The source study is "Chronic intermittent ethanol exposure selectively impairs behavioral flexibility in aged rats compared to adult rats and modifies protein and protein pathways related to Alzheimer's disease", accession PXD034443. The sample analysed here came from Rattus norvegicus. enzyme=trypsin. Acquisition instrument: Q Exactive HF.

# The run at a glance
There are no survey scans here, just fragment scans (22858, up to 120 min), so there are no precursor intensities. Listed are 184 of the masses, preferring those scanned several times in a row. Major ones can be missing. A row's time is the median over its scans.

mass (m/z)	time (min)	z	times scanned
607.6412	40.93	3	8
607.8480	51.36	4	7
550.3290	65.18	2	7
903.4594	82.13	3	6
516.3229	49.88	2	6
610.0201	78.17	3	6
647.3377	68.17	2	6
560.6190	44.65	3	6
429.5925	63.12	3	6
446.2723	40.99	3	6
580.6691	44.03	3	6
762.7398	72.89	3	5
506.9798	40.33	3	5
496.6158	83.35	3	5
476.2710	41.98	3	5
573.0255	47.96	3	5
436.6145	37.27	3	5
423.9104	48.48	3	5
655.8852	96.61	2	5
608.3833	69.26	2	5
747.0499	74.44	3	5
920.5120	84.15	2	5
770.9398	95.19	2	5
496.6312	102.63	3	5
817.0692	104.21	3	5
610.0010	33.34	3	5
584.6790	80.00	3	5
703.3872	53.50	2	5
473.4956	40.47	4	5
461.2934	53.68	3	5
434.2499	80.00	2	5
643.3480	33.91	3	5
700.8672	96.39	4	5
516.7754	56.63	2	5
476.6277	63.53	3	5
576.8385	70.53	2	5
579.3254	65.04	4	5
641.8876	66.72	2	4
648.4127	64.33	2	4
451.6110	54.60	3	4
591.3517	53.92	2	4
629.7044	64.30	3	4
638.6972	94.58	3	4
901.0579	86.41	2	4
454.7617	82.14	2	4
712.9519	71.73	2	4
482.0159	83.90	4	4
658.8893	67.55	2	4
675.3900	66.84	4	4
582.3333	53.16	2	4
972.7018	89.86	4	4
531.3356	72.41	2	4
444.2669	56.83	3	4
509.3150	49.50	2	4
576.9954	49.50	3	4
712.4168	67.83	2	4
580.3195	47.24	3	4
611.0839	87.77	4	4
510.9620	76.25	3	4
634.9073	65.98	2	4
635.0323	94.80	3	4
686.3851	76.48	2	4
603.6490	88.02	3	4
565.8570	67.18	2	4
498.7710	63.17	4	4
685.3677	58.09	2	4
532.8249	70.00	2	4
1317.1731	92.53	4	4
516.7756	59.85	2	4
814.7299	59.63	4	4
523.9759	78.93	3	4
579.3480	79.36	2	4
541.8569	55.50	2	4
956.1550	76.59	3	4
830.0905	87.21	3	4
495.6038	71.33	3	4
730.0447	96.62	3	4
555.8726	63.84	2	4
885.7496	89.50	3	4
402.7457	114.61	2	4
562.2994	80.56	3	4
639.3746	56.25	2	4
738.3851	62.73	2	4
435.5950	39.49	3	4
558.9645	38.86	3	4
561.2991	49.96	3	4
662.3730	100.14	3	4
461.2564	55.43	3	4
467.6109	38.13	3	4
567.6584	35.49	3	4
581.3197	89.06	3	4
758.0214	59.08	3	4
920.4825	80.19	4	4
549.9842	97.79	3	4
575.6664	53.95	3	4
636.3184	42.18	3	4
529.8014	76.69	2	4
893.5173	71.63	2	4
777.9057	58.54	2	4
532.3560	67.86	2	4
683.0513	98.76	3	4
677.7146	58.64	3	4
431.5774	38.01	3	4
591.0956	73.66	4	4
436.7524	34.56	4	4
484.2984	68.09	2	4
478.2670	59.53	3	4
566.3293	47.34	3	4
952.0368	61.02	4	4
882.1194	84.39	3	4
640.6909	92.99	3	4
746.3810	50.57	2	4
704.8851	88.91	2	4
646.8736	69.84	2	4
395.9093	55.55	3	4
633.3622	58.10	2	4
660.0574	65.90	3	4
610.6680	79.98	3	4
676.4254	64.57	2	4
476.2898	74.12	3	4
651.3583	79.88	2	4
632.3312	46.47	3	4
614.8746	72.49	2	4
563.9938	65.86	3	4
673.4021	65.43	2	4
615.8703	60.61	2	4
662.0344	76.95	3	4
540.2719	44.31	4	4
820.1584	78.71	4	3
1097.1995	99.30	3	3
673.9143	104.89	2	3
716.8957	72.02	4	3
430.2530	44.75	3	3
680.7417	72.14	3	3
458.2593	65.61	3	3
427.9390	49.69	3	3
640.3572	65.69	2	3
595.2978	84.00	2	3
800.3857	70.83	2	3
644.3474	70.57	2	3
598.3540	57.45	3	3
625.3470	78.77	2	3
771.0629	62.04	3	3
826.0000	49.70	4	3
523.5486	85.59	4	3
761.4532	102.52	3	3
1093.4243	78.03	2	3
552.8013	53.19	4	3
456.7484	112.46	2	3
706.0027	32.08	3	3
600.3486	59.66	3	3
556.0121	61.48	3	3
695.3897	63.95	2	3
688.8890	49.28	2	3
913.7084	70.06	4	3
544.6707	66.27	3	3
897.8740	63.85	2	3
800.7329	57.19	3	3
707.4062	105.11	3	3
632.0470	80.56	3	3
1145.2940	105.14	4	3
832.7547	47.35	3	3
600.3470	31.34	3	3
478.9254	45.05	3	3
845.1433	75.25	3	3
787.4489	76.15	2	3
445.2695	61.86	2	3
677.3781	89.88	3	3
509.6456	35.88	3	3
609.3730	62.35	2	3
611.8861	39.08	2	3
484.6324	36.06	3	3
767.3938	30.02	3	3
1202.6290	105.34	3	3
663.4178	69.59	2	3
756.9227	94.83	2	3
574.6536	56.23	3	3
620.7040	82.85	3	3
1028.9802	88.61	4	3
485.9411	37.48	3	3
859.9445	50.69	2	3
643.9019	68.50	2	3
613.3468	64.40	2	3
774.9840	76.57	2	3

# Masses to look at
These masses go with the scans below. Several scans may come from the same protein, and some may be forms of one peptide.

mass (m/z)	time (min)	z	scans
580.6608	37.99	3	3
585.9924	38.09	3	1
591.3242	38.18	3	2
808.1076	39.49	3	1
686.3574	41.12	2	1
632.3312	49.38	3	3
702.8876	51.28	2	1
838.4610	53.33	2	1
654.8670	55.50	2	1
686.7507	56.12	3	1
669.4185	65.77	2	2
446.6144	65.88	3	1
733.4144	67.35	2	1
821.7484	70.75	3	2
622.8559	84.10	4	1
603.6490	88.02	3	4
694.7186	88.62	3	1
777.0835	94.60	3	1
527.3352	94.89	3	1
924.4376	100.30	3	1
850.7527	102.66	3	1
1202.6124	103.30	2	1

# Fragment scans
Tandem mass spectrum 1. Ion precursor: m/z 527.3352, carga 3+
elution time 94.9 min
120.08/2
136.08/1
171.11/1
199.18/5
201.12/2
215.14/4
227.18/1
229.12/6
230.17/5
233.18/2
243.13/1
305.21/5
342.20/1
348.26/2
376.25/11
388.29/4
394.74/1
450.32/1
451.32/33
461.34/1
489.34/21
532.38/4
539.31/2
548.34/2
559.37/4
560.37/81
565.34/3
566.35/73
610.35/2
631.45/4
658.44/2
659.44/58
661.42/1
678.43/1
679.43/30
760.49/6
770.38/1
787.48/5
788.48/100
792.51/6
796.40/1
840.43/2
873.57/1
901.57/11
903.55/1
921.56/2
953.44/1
Ranking: {"(tmtpro)-ALAVELLDK(tmtpro)": "99%"}
Source protein: Mitogen-activated protein kinase kinase kinase kinase (Map4k5, A0A8I6AJ75)
Peaks accounted for: 451.32 y1 +K(tmtpro), 566.35 y2 +D, 679.43 y3 +L, 792.51 y4 +L, 921.56 y5 +E, 376.25 b1 +(tmtpro)-A, 489.34 b2 +L, 560.37 b3 +A, 659.44 b4 +V, 788.48 b5 +E, 901.57 b6 +L, 548.34 y2-H2O, 661.42 y3-H2O, 903.55 y5-H2O, 348.26 a1, 461.34 a2, 532.38 a3, 631.45 a4, 760.49 a5, 873.57 a6, 171.11 int(AV), 199.18 int(LL-CO), 201.12 int(VE-CO), 215.14 int(EL-CO), 227.18 int(LL), 229.12 int(VE), 243.13 int(EL), 342.20 int(VEL), 305.21 tag ion

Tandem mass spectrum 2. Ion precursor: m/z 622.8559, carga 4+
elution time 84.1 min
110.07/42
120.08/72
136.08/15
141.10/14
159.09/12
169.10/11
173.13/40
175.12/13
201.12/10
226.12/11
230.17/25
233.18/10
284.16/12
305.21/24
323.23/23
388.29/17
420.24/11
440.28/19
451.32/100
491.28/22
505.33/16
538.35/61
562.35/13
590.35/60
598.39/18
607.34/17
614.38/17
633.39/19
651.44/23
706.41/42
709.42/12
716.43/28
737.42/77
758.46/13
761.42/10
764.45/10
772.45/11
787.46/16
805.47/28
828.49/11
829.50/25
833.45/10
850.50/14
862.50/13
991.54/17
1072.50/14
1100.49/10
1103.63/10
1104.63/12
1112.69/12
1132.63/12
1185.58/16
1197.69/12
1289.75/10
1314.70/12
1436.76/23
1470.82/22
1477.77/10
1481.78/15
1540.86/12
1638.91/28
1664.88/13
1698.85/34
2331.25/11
Ranking: {"(tmtpro)-DAVFIPAGWDNDK(tmtpro)K(tmtpro)": "99%"}
Source protein: Cytoplasmic dynein 1 light intermediate chain 1 (Dync1li1, Q9QXU8)
Peaks accounted for: 451.32 y1 +K(tmtpro), 1112.69 y4 +NDK(tmtpro), 1470.82 y7 +GWD, 1638.91 y9 +PA, 420.24 b1 +(tmtpro)-D, 491.28 b2 +A, 590.35 b3 +V, 737.42 b4 +F, 850.50 b5 +I, 562.35 a3, 709.42 a4, 226.12 int(PAG), 120.08 immonium F, 159.09 immonium W, 305.21 tag ion

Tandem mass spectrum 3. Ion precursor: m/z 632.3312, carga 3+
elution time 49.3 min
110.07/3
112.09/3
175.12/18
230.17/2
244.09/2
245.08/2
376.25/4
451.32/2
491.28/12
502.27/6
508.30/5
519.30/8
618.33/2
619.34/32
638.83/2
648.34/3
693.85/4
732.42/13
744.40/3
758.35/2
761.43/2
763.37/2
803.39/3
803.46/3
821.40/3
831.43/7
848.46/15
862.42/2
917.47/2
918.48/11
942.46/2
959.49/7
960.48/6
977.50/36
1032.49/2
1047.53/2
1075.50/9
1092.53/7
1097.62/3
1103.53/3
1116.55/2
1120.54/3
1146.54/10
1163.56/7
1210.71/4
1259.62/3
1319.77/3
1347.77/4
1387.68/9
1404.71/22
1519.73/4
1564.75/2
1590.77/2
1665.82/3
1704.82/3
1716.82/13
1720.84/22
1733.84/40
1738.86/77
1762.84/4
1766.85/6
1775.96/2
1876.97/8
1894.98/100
Ranking: {"(tmtpro)-ADQLADESLESTRR": "99%"}
Source protein: Synaptosomal-associated protein 25 (Snap25, P60881)
Peaks accounted for: 175.12 y1 +R, 519.30 y4 +STR, 648.34 y5 +E, 761.43 y6 +L, 848.46 y7 +S, 977.50 y8 +E, 1092.53 y9 +D, 1163.56 y10 +A, 638.83 y11 2+ +L, 1404.71 y12 +Q, 1519.73 y13 +D, 376.25 b1 +(tmtpro)-A, 491.28 b2 +D, 619.34 b3 +Q, 732.42 b4 +L, 803.46 b5 +A, 918.48 b6 +D, 1047.53 b7 +E, 502.27 y4-NH3, 744.40 y6-NH3, 831.43 y7-NH3, 959.49 y8-H2O, 960.48 y8-NH3, 1075.50 y9-NH3, 1146.54 y10-NH3, 1259.62 y11-NH3, 1387.68 y12-NH3, 693.85 y12-H2O 2+, 1116.55 b8-H2O, 1894.98 parent, 244.09 int(DQ), 245.08 int(DE), 112.09 immonium R-NH3

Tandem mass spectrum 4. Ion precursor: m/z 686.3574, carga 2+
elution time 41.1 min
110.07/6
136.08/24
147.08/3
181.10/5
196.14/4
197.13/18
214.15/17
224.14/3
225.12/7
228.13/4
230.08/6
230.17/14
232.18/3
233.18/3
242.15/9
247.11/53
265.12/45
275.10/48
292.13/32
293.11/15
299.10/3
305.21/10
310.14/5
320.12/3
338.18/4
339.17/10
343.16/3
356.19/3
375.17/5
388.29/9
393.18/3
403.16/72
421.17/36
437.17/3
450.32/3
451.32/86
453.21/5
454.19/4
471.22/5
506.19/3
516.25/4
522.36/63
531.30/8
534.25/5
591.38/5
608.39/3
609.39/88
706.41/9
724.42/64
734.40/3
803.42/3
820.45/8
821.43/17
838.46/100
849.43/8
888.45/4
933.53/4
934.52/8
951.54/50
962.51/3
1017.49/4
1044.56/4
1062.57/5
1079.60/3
Ranking: {"EYQLNDSAK(tmtpro)": "99%"}
Source protein: Guanine nucleotide-binding protein G(o) subunit alpha (Gnao1, P59215)
Peaks accounted for: 451.32 y1 +K(tmtpro), 522.36 y2 +A, 609.39 y3 +S, 724.42 y4 +D, 838.46 y5 +N, 951.54 y6 +L, 1079.60 y7 +Q, 293.11 b2 +EY, 421.17 b3 +Q, 534.25 b4 +L, 591.38 y3-H2O, 706.41 y4-H2O, 820.45 y5-H2O, 821.43 y5-NH3, 933.53 y6-H2O, 934.52 y6-NH3, 1062.57 y7-NH3, 531.30 y7-H2O 2+, 275.10 b2-H2O, 403.16 b3-H2O, 516.25 b4-H2O, 265.12 a2, 393.18 a3, 214.15 int(QL-CO), 228.13 int(LN), 230.08 int(ND), 242.15 int(QL), 292.13 int(YQ), 343.16 int(LND), 356.19 int(QLN), 471.22 int(QLND), 136.08 immonium Y, 305.21 tag ion

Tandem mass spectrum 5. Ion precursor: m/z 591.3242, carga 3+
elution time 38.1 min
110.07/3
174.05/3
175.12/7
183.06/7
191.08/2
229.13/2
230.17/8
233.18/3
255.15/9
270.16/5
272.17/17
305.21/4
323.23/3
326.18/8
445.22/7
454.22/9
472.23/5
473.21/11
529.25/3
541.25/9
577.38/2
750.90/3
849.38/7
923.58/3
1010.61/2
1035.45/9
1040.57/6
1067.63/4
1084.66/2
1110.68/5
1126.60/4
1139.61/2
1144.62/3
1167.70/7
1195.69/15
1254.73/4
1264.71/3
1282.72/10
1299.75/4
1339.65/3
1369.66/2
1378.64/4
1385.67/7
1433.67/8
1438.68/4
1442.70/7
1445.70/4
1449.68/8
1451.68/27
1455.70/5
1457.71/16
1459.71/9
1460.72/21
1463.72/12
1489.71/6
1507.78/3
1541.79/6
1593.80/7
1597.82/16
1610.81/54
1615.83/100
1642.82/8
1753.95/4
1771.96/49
Ranking: {"(tmtpro)-K(tmtpro)GESGQSW(diox)PR": "90%"}
Source protein: Prostaglandin E synthase 3 (Ptges3, P83868)
Peaks accounted for: 175.12 y1 +R, 272.17 y2 +P, 849.38 y7, 1035.45 y9 +GE, 923.58 b3 +(tmtpro)-K(tmtpro)GE, 1010.61 b4 +S, 1067.63 b5 +G, 1195.69 b6 +Q, 1282.72 b7 +S, 750.90 b8 2+ +W(diox), 255.15 y2-NH3, 472.23 y3-H2O, 473.21 y3-NH3, 1264.71 b7-H2O, 1167.70 a6, 1254.73 a7, 1771.96 parent, 305.21 tag ion

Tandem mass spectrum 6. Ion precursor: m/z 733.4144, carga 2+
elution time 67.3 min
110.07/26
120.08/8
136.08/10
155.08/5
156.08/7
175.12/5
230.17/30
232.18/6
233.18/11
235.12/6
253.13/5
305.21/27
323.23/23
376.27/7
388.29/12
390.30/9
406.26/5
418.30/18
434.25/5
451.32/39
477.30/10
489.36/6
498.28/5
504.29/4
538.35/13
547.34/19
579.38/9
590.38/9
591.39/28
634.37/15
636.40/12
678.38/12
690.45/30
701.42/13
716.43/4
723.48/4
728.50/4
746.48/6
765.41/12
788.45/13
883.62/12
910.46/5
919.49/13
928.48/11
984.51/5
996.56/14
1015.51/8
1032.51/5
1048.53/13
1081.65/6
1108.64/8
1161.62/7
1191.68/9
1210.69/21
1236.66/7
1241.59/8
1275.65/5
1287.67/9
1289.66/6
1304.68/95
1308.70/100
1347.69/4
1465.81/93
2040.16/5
Ranking: {"(tmtpro)-LEMSYSK(tmtpro)": "99%"}
Source protein: UDP-N-acetylglucosamine--dolichyl-phosphate N-acetylglucosaminephosphotransferase (Dpagt1, Q6P4Z8)
Peaks accounted for: 451.32 y1 +K(tmtpro), 538.35 y2 +S, 701.42 y3 +Y, 788.45 y4 +S, 919.49 y5 +M, 1048.53 y6 +E, 418.30 b1 +(tmtpro)-L, 547.34 b2 +E, 678.38 b3 +M, 765.41 b4 +S, 928.48 b5 +Y, 1015.51 b6 +S, 910.46 b5-H2O, 390.30 a1, 136.08 immonium Y, 305.21 tag ion

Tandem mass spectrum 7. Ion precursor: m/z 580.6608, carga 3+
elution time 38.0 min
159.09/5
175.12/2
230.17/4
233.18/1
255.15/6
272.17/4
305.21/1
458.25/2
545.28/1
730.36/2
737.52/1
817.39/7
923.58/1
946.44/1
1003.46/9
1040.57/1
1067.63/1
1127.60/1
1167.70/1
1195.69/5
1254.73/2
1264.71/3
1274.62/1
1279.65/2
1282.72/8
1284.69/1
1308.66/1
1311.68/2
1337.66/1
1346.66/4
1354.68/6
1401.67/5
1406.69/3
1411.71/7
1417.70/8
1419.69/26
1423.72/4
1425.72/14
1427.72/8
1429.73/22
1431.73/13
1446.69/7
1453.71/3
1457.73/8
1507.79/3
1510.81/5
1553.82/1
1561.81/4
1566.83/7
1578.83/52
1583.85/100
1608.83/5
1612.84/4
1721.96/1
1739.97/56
Relative to scan 5, the neutral mass is about 31.99 Da lighter. Shared peaks include scan 5's b3, b5, b6, b7, y1 and y2. Moved by the same mass: scan 5's y7 to 817.39, y9 to 1003.46.
Ranking: {"(tmtpro)-K(tmtpro)GESGQSWPR": "90%"}
Source protein: Prostaglandin E synthase 3 (Ptges3, P83868)
Peaks accounted for: 175.12 y1 +R, 272.17 y2 +P, 458.25 y3 +W, 545.28 y4 +S, 730.36 y6 +GQ, 817.39 y7 +S, 946.44 y8 +E, 1003.46 y9 +G, 737.52 b1 +(tmtpro)-K(tmtpro), 923.58 b3 +GE, 1067.63 b5 +SG, 1195.69 b6 +Q, 1282.72 b7 +S, 255.15 y2-NH3, 1264.71 b7-H2O, 1167.70 a6, 1254.73 a7, 1739.97 parent, 159.09 immonium W, 305.21 tag ion

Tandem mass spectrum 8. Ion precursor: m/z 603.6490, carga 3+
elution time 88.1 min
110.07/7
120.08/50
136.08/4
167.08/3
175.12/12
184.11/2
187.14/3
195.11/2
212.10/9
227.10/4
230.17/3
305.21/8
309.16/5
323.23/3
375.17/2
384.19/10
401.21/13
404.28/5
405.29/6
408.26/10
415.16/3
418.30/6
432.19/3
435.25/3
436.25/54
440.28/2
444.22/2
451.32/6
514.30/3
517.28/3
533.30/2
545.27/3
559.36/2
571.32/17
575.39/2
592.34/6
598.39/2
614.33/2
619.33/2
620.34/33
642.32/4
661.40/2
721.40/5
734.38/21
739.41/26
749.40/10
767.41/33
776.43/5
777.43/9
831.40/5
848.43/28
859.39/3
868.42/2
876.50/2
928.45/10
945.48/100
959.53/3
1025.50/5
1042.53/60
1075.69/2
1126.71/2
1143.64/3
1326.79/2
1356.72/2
Ranking: {"(tmtpro)-MPSFPPNYGLPER": "99%"}
Source protein: NADH dehydrogenase [ubiquinone] 1 beta subcomplex subunit 7 (Ndufb7, D3ZLT1)
Peaks accounted for: 175.12 y1 +R, 401.21 y3 +PE, 514.30 y4 +L, 571.32 y5 +G, 734.38 y6 +Y, 848.43 y7 +N, 945.48 y8 +P, 1042.53 y9 +P, 436.25 b1 +(tmtpro)-M, 533.30 b2 +P, 620.34 b3 +S, 767.41 b4 +F, 384.19 y3-NH3, 831.40 y7-NH3, 928.45 y8-NH3, 1025.50 y9-NH3, 749.40 b4-H2O, 408.26 a1, 592.34 a3, 739.41 a4, 184.11 int(PN-CO), 195.11 int(PP), 212.10 int(PN), 227.10 int(PE), 309.16 int(PPN), 375.17 int(PNY), 432.19 int(PNYG), 545.27 int(PNYGL), 642.32 int(PPNYGL), 120.08 immonium F, 136.08 immonium Y, 305.21 tag ion

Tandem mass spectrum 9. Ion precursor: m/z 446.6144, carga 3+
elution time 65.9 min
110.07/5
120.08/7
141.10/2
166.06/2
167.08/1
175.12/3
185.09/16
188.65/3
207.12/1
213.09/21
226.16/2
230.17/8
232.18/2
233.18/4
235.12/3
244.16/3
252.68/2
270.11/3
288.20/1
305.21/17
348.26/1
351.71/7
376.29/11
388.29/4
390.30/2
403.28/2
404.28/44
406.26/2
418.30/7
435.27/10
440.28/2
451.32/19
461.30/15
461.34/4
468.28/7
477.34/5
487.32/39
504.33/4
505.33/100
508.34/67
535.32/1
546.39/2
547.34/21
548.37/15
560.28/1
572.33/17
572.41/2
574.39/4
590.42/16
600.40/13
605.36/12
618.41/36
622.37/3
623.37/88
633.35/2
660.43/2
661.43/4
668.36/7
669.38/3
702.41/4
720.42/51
Ranking: {"(tmtpro)-VTLPDGK(tmtpro)": "95%"}
Source protein: Threonine--tRNA ligase 1, cytoplasmic (Tars1, Q5XHY5)
Peaks accounted for: 451.32 y1 +K(tmtpro), 226.16 y1 2+, 508.34 y2 +G, 623.37 y3 +D, 720.42 y4 +P, 404.28 b1 +(tmtpro)-V, 505.33 b2 +T, 618.41 b3 +L, 605.36 y3-H2O, 702.41 y4-H2O, 351.71 y4-H2O 2+, 487.32 b2-H2O, 600.40 b3-H2O, 376.29 a1, 477.34 a2, 590.42 a3, 185.09 int(PD-CO), 213.09 int(PD), 270.11 int(PDG), 305.21 tag ion
Probable co-eluting peptide: (tmtpro)-TFDPHFLR (3+), giving 175.12 y1, 288.20 y2, 435.27 y3, 572.33 y4, 668.36 b3, 669.38 y5

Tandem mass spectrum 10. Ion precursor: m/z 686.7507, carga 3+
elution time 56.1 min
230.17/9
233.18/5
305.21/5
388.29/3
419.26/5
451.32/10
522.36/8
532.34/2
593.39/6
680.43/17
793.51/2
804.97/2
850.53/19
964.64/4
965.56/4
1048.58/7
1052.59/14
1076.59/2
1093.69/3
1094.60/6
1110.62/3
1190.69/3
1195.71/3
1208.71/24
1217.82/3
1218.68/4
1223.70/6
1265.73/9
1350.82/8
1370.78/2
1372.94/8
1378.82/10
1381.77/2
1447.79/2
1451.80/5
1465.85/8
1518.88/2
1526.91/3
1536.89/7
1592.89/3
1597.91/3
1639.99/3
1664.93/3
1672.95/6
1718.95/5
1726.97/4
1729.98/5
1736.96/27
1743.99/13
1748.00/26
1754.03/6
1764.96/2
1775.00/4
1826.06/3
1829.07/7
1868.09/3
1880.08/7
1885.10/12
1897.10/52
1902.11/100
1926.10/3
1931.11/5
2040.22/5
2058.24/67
Ranking: {"(tmtpro)-NLK(tmtpro)EDGISAAK(tmtpro)": "99%"}
Source protein: Guanine nucleotide-binding protein G(o) subunit alpha (Gnao1, P59215)
Peaks accounted for: 451.32 y1 +K(tmtpro), 522.36 y2 +A, 593.39 y3 +A, 680.43 y4 +S, 793.51 y5 +I, 850.53 y6 +G, 965.56 y7 +D, 1094.60 y8 +E, 1526.91 y9 +K(tmtpro), 1639.99 y10 +L, 419.26 b1 +(tmtpro)-N, 532.34 b2 +L, 964.64 b3 +K(tmtpro), 1093.69 b4 +E, 1208.71 b5 +D, 1265.73 b6 +G, 1378.82 b7 +I, 1465.85 b8 +S, 1536.89 b9 +A, 1076.59 y8-H2O, 1518.88 b9-H2O, 1350.82 a7, 2058.24 parent, 305.21 tag ion

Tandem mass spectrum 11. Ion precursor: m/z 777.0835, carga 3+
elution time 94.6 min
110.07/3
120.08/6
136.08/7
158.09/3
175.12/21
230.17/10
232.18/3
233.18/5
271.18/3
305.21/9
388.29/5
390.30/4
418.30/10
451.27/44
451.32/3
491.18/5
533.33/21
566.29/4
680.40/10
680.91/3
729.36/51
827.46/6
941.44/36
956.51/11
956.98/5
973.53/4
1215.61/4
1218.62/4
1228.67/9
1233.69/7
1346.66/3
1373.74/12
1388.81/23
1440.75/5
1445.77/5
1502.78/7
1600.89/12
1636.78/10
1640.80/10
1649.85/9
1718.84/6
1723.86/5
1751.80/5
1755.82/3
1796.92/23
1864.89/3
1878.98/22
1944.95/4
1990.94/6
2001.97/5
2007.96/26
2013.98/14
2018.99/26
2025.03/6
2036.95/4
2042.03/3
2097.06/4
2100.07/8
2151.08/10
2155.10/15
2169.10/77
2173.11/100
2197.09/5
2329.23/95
Ranking: {"(tmtpro)-LDFFEK(tmtpro)PDYDYLR": "99%"}
Source protein: Casein kinase I isoform gamma-3 (Csnk1g3, Q62763) (or a close relative)
Peaks accounted for: 175.12 y1 +R, 451.27 y3 +YL, 566.29 y4 +D, 729.36 y5 +Y, 941.44 y7 +PD, 1373.74 y8 +K(tmtpro), 1502.78 y9 +E, 1649.85 y10 +F, 1796.92 y11 +F, 418.30 b1 +(tmtpro)-L, 533.33 b2 +D, 680.40 b3 +F, 827.46 b4 +F, 956.51 b5 +E, 1388.81 b6 +K(tmtpro), 1600.89 b8 +PD, 1878.98 b10 +YD, 2042.03 b11 +Y, 158.09 y1-NH3, 271.18 y2-NH3, 2025.03 b11-NH3, 390.30 a1, 2329.23 parent, 491.18 int(PDYD), 120.08 immonium F, 136.08 immonium Y, 305.21 tag ion

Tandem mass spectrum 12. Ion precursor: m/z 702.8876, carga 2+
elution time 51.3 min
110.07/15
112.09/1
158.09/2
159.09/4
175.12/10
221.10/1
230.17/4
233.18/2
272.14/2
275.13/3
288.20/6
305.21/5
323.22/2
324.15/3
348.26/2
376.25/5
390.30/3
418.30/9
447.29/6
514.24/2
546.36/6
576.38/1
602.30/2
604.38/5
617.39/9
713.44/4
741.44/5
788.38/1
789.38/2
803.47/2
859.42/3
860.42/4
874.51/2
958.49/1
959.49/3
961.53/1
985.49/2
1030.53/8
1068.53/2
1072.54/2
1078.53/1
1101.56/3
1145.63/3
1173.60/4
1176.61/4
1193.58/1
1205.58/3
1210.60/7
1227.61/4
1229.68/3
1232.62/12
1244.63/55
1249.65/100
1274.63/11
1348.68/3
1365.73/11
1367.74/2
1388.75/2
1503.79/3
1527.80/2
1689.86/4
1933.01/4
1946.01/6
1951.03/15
Ranking: {"(tmtpro)-AAVAWANQNR": "90%"}
Source protein: Enhancer of mRNA-decapping protein 3 (Edc3, F1M7Z1)
Peaks accounted for: 175.12 y1 +R, 602.30 y5, 788.38 y6 +W, 859.42 y7 +A, 958.49 y8 +V, 376.25 b1 +(tmtpro)-A, 447.29 b2 +A, 546.36 b3 +V, 617.39 b4 +A, 803.47 b5 +W, 874.51 b6 +A, 158.09 y1-NH3, 272.14 y2-NH3, 514.24 y4-NH3, 348.26 a1, 112.09 immonium R-NH3, 159.09 immonium W, 305.21 tag ion

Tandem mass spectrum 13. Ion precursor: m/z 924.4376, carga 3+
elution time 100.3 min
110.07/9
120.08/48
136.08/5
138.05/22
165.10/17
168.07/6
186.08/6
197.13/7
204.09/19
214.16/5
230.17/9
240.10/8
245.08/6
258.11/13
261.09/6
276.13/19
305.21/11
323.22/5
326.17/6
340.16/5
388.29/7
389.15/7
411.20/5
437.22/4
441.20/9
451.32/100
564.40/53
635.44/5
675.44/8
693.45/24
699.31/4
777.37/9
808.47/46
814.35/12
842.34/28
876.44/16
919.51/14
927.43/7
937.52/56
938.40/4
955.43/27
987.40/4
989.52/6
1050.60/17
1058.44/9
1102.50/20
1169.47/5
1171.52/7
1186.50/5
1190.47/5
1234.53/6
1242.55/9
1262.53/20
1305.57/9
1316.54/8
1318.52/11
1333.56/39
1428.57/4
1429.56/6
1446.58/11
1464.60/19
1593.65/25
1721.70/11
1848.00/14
Ranking: {"FQQDDAHIFC(cam)AMEQIEDEIK(tmtpro)": "99%"}
Source protein: Threonine--tRNA ligase 1, cytoplasmic (Tars1, Q5XHY5)
Peaks accounted for: 451.32 y1 +K(tmtpro), 564.40 y2 +I, 693.45 y3 +E, 808.47 y4 +D, 937.52 y5 +E, 1050.60 y6 +I, 276.13 b2 +FQ, 842.34 b7, 955.43 b8 +I, 1102.50 b9 +F, 1262.53 b10 +C(cam), 1333.56 b11 +A, 1464.60 b12 +M, 1593.65 b13 +E, 1721.70 b14 +Q, 675.44 y3-H2O, 919.51 y5-H2O, 938.40 b8-NH3, 1316.54 b11-NH3, 814.35 a7, 927.43 a8, 1234.53 a10, 1305.57 a11, 240.10 int(EQ-H2O), 245.08 int(ED), 258.11 int(EQ), 261.09 int(ME), 389.15 int(MEQ), 437.22 int(DAHI), 110.07 immonium H, 120.08 immonium F, 305.21 tag ion

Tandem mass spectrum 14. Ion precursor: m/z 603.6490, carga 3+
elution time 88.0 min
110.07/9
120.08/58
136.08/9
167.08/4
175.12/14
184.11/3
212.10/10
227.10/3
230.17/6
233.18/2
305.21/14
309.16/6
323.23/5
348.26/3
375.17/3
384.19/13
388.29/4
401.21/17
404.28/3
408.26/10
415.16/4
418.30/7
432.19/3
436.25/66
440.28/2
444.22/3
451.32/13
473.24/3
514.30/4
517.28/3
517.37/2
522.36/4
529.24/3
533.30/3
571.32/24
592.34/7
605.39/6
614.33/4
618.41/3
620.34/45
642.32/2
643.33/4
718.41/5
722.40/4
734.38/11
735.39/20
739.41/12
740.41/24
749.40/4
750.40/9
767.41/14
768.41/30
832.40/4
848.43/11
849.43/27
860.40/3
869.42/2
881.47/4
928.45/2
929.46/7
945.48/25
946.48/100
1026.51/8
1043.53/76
Same precursor as scan 8 and at about the same time. Shared peaks include scan 8's b4, y1, y3, y4, y5, y6, y7 and y8.
Ranking: {"(tmtpro)-MPSFPPNYGLPER": "99%"}
Source protein: NADH dehydrogenase [ubiquinone] 1 beta subcomplex subunit 7 (Ndufb7, D3ZLT1)
Peaks accounted for: 175.12 y1 +R, 401.21 y3 +PE, 514.30 y4 +L, 571.32 y5 +G, 734.38 y6 +Y, 848.43 y7 +N, 945.48 y8 +P, 473.24 y8 2+, 436.25 b1 +(tmtpro)-M, 533.30 b2 +P, 620.34 b3 +S, 767.41 b4 +F, 384.19 y3-NH3, 928.45 y8-NH3, 749.40 b4-H2O, 408.26 a1, 592.34 a3, 739.41 a4, 184.11 int(PN-CO), 212.10 int(PN), 227.10 int(PE), 309.16 int(PPN), 375.17 int(PNY), 432.19 int(PNYG), 529.24 int(PPNYG), 642.32 int(PPNYGL), 120.08 immonium F, 136.08 immonium Y, 305.21 tag ion

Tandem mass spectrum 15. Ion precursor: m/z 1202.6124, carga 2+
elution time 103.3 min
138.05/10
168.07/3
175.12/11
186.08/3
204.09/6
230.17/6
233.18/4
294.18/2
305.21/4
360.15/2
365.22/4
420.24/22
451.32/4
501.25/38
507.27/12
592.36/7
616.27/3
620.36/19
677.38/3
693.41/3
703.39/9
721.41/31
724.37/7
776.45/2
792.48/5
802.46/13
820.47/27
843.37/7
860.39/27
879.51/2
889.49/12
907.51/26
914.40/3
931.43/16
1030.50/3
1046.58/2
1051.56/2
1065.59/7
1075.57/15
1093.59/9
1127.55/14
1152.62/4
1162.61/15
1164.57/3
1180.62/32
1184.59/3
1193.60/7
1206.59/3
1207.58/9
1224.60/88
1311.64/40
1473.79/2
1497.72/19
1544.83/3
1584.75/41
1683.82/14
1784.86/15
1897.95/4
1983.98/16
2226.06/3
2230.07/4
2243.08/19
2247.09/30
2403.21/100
Ranking: {"(tmtpro)-DSLTVSWSPPVAPFDYYR": "99%"}
Source protein: a variant or close relative of Tenascin-R (Tnr, Q05546)
Peaks accounted for: 175.12 y1 +R, 501.25 y3 +YY, 616.27 y4 +D, 860.39 y6 +PF, 931.43 y7 +A, 1030.50 y8 +V, 1127.55 y9 +P, 1224.60 y10 +P, 1311.64 y11 +S, 1497.72 y12 +W, 1584.75 y13 +S, 1683.82 y14 +V, 1784.86 y15 +T, 1897.95 y16 +L, 420.24 b1 +(tmtpro)-D, 507.27 b2 +S, 620.36 b3 +L, 721.41 b4 +T, 820.47 b5 +V, 907.51 b6 +S, 1093.59 b7 +W, 1180.62 b8 +S, 1473.79 b11 +PPV, 1544.83 b12 +A, 843.37 y6-NH3, 914.40 y7-NH3, 1206.59 y10-H2O, 1207.58 y10-NH3, 703.39 b4-H2O, 802.46 b5-H2O, 889.49 b6-H2O, 1075.57 b7-H2O, 1162.61 b8-H2O, 592.36 a3, 693.41 a4, 792.48 a5, 879.51 a6, 1065.59 a7, 1152.62 a8, 1193.60 parent-H2O 2+, 294.18 int(PPV), 360.15 int(PFD), 365.22 int(PPVA), 305.21 tag ion

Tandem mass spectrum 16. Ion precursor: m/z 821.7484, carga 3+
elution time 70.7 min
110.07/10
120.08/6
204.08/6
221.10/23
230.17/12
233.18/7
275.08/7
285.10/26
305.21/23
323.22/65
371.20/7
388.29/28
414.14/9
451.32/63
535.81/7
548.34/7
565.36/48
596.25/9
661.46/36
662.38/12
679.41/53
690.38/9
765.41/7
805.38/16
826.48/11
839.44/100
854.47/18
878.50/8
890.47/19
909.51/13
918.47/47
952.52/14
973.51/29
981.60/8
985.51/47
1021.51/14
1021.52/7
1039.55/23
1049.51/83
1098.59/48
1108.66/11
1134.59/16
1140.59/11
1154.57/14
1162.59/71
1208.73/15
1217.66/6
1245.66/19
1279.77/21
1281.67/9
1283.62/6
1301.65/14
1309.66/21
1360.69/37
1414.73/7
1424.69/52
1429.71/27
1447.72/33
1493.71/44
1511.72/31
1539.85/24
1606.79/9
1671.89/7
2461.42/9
Ranking: {"(tmtpro)-M(ox)HESLMLFDSIC(cam)NNK(tmtpro)": "98%"}
Source protein: Guanine nucleotide-binding protein G(o) subunit alpha (Gnao1, P59215)
Peaks accounted for: 451.32 y1 +K(tmtpro), 565.36 y2 +N, 679.41 y3 +N, 839.44 y4 +C(cam), 952.52 y5 +I, 1039.55 y6 +S, 1154.57 y7 +D, 1301.65 y8 +F, 1414.73 y9 +L, 805.38 b4, 918.47 b5 +L, 1049.51 b6 +M, 1162.59 b7 +L, 1309.66 b8 +F, 1424.69 b9 +D, 1511.72 b10 +S, 548.34 y2-NH3, 662.38 y3-NH3, 854.47 b5-CH4SO, 985.51 b6-CH4SO, 1098.59 b7-CH4SO, 1245.66 b8-CH4SO, 1360.69 b9-CH4SO, 1447.72 b10-CH4SO, 1493.71 b10-H2O, 1606.79 b11-H2O, 890.47 a5, 1021.51 a6, 1134.59 a7, 1281.67 a8, 275.08 int(C(cam)N), 110.07 immonium H, 120.08 immonium F, 305.21 tag ion

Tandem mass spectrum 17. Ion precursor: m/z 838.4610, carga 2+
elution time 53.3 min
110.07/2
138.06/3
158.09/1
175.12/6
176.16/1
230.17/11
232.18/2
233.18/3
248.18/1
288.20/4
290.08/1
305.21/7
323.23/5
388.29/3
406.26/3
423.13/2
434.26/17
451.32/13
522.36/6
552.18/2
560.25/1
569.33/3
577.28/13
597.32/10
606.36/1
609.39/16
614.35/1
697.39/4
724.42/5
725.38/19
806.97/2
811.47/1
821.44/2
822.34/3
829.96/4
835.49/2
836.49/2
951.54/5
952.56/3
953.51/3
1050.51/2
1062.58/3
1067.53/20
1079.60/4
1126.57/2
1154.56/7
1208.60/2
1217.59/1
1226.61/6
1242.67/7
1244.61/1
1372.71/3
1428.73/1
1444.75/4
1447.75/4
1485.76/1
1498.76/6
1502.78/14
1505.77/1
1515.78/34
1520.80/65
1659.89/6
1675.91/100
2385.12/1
Relative to scan 4, this peptide measures about 304.21 Da heavier. Recurring here: scan 4's y1, y2, y3, y4, y6 and y7. Moved by the same mass: that scan's b2 to 597.32, b3 to 725.38.
Ranking: {"(tmtpro)-EYQLNDSAK(tmtpro)": "99%"}
Source protein: Guanine nucleotide-binding protein G(o) subunit alpha (Gnao1, P59215)
Peaks accounted for: 451.32 y1 +K(tmtpro), 522.36 y2 +A, 609.39 y3 +S, 724.42 y4 +D, 951.54 y6 +LN, 1079.60 y7 +Q, 1242.67 y8 +Y, 434.26 b1 +(tmtpro)-E, 597.32 b2 +Y, 725.38 b3 +Q, 1067.53 b6 +LND, 1154.56 b7 +S, 1062.58 y7-NH3, 821.44 b4-NH3, 1050.51 b6-NH3, 406.26 a1, 569.33 a2, 697.39 a3, 1126.57 a7, 1675.91 parent, 305.21 tag ion

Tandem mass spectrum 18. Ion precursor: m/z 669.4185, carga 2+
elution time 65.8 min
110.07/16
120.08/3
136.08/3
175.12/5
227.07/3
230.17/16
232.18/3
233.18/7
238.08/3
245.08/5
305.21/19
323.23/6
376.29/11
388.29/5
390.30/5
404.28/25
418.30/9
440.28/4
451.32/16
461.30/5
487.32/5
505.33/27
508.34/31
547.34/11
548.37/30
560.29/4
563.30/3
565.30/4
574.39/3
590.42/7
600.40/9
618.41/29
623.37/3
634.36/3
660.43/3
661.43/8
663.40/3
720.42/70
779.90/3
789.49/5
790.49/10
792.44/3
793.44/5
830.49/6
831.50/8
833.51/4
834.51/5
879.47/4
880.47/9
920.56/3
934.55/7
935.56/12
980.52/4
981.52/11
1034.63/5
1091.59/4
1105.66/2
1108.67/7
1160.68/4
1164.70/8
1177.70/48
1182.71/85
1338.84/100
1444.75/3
The same neutral mass as scan 9, in a different charge state and at about the same time. Shared peaks include scan 9's b1, b2, b3, y1, y2, y3 and y4.
Ranking: {"(tmtpro)-VTLPDGK(tmtpro)": "99%"}
Source protein: Threonine--tRNA ligase 1, cytoplasmic (Tars1, Q5XHY5)
Peaks accounted for: 451.32 y1 +K(tmtpro), 508.34 y2 +G, 623.37 y3 +D, 720.42 y4 +P, 833.51 y5 +L, 934.55 y6 +T, 404.28 b1 +(tmtpro)-V, 505.33 b2 +T, 618.41 b3 +L, 830.49 b5 +PD, 487.32 b2-H2O, 600.40 b3-H2O, 376.29 a1, 590.42 a3, 305.21 tag ion

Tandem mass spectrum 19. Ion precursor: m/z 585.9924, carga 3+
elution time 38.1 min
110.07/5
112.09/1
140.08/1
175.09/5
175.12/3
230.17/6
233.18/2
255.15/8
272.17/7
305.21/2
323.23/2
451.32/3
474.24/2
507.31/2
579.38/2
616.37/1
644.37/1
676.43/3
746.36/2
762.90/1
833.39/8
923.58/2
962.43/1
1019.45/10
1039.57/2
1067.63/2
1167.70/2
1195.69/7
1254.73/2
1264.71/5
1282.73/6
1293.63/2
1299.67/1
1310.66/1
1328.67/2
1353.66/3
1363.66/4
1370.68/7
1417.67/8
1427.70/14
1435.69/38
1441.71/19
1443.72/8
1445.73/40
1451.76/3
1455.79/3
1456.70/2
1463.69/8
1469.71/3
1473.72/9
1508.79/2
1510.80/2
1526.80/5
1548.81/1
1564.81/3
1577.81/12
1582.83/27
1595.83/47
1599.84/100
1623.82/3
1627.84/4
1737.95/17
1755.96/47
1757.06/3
Ranking: {"(tmtpro)-K(tmtpro)GESGQSW(ox)PR": "40%", "other": "60%"}
Source protein: Prostaglandin E synthase 3 (Ptges3, P83868), if the peptide is right
Peaks accounted for: 175.12 y1 +R, 272.17 y2 +P, 474.24 y3 +W(ox), 746.36 y6 +GQS, 833.39 y7 +S, 962.43 y8 +E, 1019.45 y9 +G, 923.58 b3 +(tmtpro)-K(tmtpro)GE, 1067.63 b5 +SG, 1195.69 b6 +Q, 1282.73 b7 +S, 255.15 y2-NH3, 1264.71 b7-H2O, 1167.70 a6, 1254.73 a7, 1755.96 parent, 112.09 immonium R-NH3, 305.21 tag ion

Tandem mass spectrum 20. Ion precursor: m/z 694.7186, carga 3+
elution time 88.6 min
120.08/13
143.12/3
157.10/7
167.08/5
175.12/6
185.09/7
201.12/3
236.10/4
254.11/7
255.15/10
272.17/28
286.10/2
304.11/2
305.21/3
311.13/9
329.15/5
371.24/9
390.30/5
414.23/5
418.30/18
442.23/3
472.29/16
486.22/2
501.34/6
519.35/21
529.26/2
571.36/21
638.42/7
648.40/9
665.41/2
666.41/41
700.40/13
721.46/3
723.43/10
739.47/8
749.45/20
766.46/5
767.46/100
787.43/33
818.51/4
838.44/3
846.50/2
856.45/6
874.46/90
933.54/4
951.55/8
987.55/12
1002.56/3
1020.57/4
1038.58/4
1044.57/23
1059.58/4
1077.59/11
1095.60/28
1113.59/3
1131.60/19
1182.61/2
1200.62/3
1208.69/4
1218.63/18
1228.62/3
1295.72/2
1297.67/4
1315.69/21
Ranking: {"(tmtpro)-ITFTPSSGISSEVTVPR": "99%"}
Source protein: Tenascin-R (Tnr, Q05546)
Peaks accounted for: 175.12 y1 +R, 272.17 y2 +P, 371.24 y3 +V, 472.29 y4 +T, 571.36 y5 +V, 700.40 y6 +E, 787.43 y7 +S, 874.46 y8 +S, 987.55 y9 +I, 1044.57 y10 +G, 1131.60 y11 +S, 1218.63 y12 +S, 1315.69 y13 +P, 418.30 b1 +(tmtpro)-I, 519.35 b2 +T, 666.41 b3 +F, 767.46 b4 +T, 951.55 b6 +PS, 1038.58 b7 +S, 1095.60 b8 +G, 1208.69 b9 +I, 1295.72 b10 +S, 255.15 y2-NH3, 856.45 y8-H2O, 1113.59 y11-H2O, 1200.62 y12-H2O, 1297.67 y13-H2O, 501.34 b2-H2O, 648.40 b3-H2O, 749.45 b4-H2O, 846.50 b5-H2O, 933.54 b6-H2O, 1020.57 b7-H2O, 1077.59 b8-H2O, 390.30 a1, 638.42 a3, 739.47 a4, 157.10 int(PS-CO), 167.08 int(PS-H2O), 185.09 int(PS), 201.12 int(IS), 286.10 int(SSE-H2O), 304.11 int(SSE), 329.15 int(PSSG), 442.23 int(PSSGI), 529.26 int(PSSGIS), 120.08 immonium F, 305.21 tag ion

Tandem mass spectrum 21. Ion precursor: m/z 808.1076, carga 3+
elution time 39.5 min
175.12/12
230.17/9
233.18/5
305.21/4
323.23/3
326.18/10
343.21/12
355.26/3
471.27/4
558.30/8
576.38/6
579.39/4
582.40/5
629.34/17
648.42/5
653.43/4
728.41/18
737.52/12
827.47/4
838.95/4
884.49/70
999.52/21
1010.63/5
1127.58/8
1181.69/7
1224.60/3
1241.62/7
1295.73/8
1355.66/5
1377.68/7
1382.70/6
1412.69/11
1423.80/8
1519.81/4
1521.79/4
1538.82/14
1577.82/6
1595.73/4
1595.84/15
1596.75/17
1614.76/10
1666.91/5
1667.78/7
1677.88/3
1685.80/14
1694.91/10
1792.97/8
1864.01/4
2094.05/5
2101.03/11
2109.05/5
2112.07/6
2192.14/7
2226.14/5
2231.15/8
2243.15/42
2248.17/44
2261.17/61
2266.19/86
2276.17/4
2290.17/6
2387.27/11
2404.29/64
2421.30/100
Ranking: {"(tmtpro)-K(tmtpro)AW(ox)GNNQDGVVASQPAR": "90%"}
Source protein: Synaptosomal-associated protein 25 (Snap25, P60881)
Peaks accounted for: 175.12 y1 +R, 343.21 y3 +PA, 471.27 y4 +Q, 558.30 y5 +S, 629.34 y6 +A, 728.41 y7 +V, 827.47 y8 +V, 884.49 y9 +G, 999.52 y10 +D, 1127.58 y11 +Q, 1241.62 y12 +N, 1355.66 y13 +N, 1412.69 y14 +G, 1614.76 y15 +W(ox), 1685.80 y16 +A, 737.52 b1 +(tmtpro)-K(tmtpro), 1010.63 b3 +AW(ox), 1181.69 b5 +GN, 1295.73 b6 +N, 1423.80 b7 +Q, 1538.82 b8 +D, 1595.84 b9 +G, 1694.91 b10 +V, 326.18 y3-NH3, 1224.60 y12-NH3, 1596.75 y15-H2O, 1667.78 y16-H2O, 1521.79 b8-NH3, 1577.82 b9-H2O, 1677.88 b10-NH3, 838.95 b10-H2O 2+, 1666.91 a10, 305.21 tag ion

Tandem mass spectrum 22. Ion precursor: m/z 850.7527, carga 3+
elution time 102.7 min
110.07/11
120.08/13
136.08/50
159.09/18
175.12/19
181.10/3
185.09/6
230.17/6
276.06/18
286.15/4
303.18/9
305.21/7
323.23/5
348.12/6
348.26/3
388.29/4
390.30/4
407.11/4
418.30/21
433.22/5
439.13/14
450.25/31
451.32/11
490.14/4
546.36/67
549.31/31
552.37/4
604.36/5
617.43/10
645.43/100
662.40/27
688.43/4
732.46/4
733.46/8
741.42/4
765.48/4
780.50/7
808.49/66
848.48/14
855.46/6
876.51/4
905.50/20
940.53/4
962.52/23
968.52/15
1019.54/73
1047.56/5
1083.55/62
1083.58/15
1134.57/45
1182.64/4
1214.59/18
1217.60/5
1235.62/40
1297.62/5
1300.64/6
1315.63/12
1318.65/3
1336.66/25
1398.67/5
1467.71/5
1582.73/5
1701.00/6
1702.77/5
Ranking: {"(tmtpro)-LQVYC(cam)DMTTDGGGWIVFQR": "99%"}
Source protein: Tenascin-R (Tnr, Q05546)
Peaks accounted for: 175.12 y1 +R, 303.18 y2 +Q, 450.25 y3 +F, 549.31 y4 +V, 662.40 y5 +I, 848.48 y6 +W, 905.50 y7 +G, 962.52 y8 +G, 1019.54 y9 +G, 1134.57 y10 +D, 1235.62 y11 +T, 1336.66 y12 +T, 1467.71 y13 +M, 1582.73 y14 +D, 418.30 b1 +(tmtpro)-L, 546.36 b2 +Q, 645.43 b3 +V, 808.49 b4 +Y, 968.52 b5 +C(cam), 1083.55 b6 +D, 1214.59 b7 +M, 1315.63 b8 +T, 1702.77 b13, 286.15 y2-NH3, 433.22 y3-NH3, 1217.60 y11-H2O, 1318.65 y12-H2O, 1297.62 b8-H2O, 1398.67 b9-H2O, 390.30 a1, 617.43 a3, 780.50 a4, 940.53 a5, 276.06 int(C(cam)D), 348.12 int(DMT), 407.11 int(C(cam)DM), 439.13 int(YC(cam)D), 120.08 immonium F, 136.08 immonium Y, 159.09 immonium W, 305.21 tag ion

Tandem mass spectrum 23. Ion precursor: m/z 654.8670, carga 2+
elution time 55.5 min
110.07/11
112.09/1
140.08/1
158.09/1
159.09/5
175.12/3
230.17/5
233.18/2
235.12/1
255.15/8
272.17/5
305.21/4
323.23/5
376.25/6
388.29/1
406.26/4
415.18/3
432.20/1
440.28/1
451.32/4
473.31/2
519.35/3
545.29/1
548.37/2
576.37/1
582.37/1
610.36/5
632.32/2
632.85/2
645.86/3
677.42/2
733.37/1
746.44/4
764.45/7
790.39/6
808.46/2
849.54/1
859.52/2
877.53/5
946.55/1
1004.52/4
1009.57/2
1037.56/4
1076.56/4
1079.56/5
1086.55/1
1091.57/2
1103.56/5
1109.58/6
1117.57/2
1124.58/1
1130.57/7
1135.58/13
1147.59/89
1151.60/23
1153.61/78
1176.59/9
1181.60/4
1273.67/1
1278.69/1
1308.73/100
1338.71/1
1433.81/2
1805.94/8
Ranking: {"(tmtpro)-TLGTSLC(cam)PR": "90%"}
Source protein: WD repeat domain 20 (Wdr20, A0A8I6A891)
Peaks accounted for: 175.12 y1 +R, 272.17 y2 +P, 432.20 y3 +C(cam), 545.29 y4 +L, 632.32 y5 +S, 733.37 y6 +T, 790.39 y7 +G, 406.26 b1 +(tmtpro)-T, 519.35 b2 +L, 576.37 b3 +G, 677.42 b4 +T, 764.45 b5 +S, 877.53 b6 +L, 1037.56 b7 +C(cam), 158.09 y1-NH3, 255.15 y2-NH3, 415.18 y3-NH3, 746.44 b5-H2O, 859.52 b6-H2O, 548.37 a3, 849.54 a6, 1009.57 a7, 645.86 parent-H2O 2+, 1308.73 parent, 112.09 immonium R-NH3, 305.21 tag ion

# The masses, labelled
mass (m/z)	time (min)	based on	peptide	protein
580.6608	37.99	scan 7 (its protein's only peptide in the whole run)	(tmtpro)-K(tmtpro)GESGQSWPR	Ptges3 (rests on one peptide)
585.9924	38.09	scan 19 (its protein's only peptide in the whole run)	(tmtpro)-K(tmtpro)GESGQSW(ox)PR (only a guess)	Ptges3, if the peptide is right (rests on one peptide)
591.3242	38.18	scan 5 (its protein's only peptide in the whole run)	(tmtpro)-K(tmtpro)GESGQSW(diox)PR	Ptges3 (rests on one peptide)
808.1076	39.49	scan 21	(tmtpro)-K(tmtpro)AW(ox)GNNQDGVVASQPAR	Snap25
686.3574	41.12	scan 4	EYQLNDSAK(tmtpro)	Gnao1
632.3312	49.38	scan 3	(tmtpro)-ADQLADESLESTRR	Snap25
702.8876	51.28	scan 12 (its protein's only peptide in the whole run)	(tmtpro)-AAVAWANQNR	Edc3 (rests on one peptide)
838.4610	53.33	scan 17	(tmtpro)-EYQLNDSAK(tmtpro)	Gnao1
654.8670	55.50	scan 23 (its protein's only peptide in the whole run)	(tmtpro)-TLGTSLC(cam)PR	Wdr20 (rests on one peptide)
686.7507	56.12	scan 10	(tmtpro)-NLK(tmtpro)EDGISAAK(tmtpro)	Gnao1
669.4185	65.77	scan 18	(tmtpro)-VTLPDGK(tmtpro)	Tars1
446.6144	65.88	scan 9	(tmtpro)-VTLPDGK(tmtpro)	Tars1
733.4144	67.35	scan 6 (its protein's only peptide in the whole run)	(tmtpro)-LEMSYSK(tmtpro)	Dpagt1 (rests on one peptide)
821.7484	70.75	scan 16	(tmtpro)-M(ox)HESLMLFDSIC(cam)NNK(tmtpro)	Gnao1
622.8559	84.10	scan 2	(tmtpro)-DAVFIPAGWDNDK(tmtpro)K(tmtpro)	Dync1li1
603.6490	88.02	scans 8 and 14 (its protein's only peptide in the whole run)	(tmtpro)-MPSFPPNYGLPER	Ndufb7 (rests on one peptide)
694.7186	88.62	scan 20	(tmtpro)-ITFTPSSGISSEVTVPR	Tnr
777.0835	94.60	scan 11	(tmtpro)-LDFFEK(tmtpro)PDYDYLR	Csnk1g3 (or a close relative)
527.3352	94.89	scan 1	(tmtpro)-ALAVELLDK(tmtpro)	Map4k5
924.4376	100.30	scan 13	FQQDDAHIFC(cam)AMEQIEDEIK(tmtpro)	Tars1
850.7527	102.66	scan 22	(tmtpro)-LQVYC(cam)DMTTDGGGWIVFQR	Tnr
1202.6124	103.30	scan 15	(tmtpro)-DSLTVSWSPPVAPFDYYR	a variant or close relative of Tnr

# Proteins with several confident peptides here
- Scans 3 and 21: 2 peptides of Synaptosomal-associated protein 25 (Snap25, P60881). These scans cover residues 18-31 and 103-119 of its 206 residues.
- Scans 4, 10, 16 and 17: 3 peptides of Guanine nucleotide-binding protein G(o) subunit alpha (Gnao1, P59215). These scans cover residues 22-32, 146-154 and 244-258 of its 354 residues.
- Scans 9, 13 and 18: 2 peptides of Threonine--tRNA ligase 1, cytoplasmic (Tars1, Q5XHY5). These scans cover residues 57-63 and 430-449 of its 695 residues.
- Scans 15, 20 and 22: 3 peptides of Tenascin-R (Tnr, Q05546) or of its close relatives.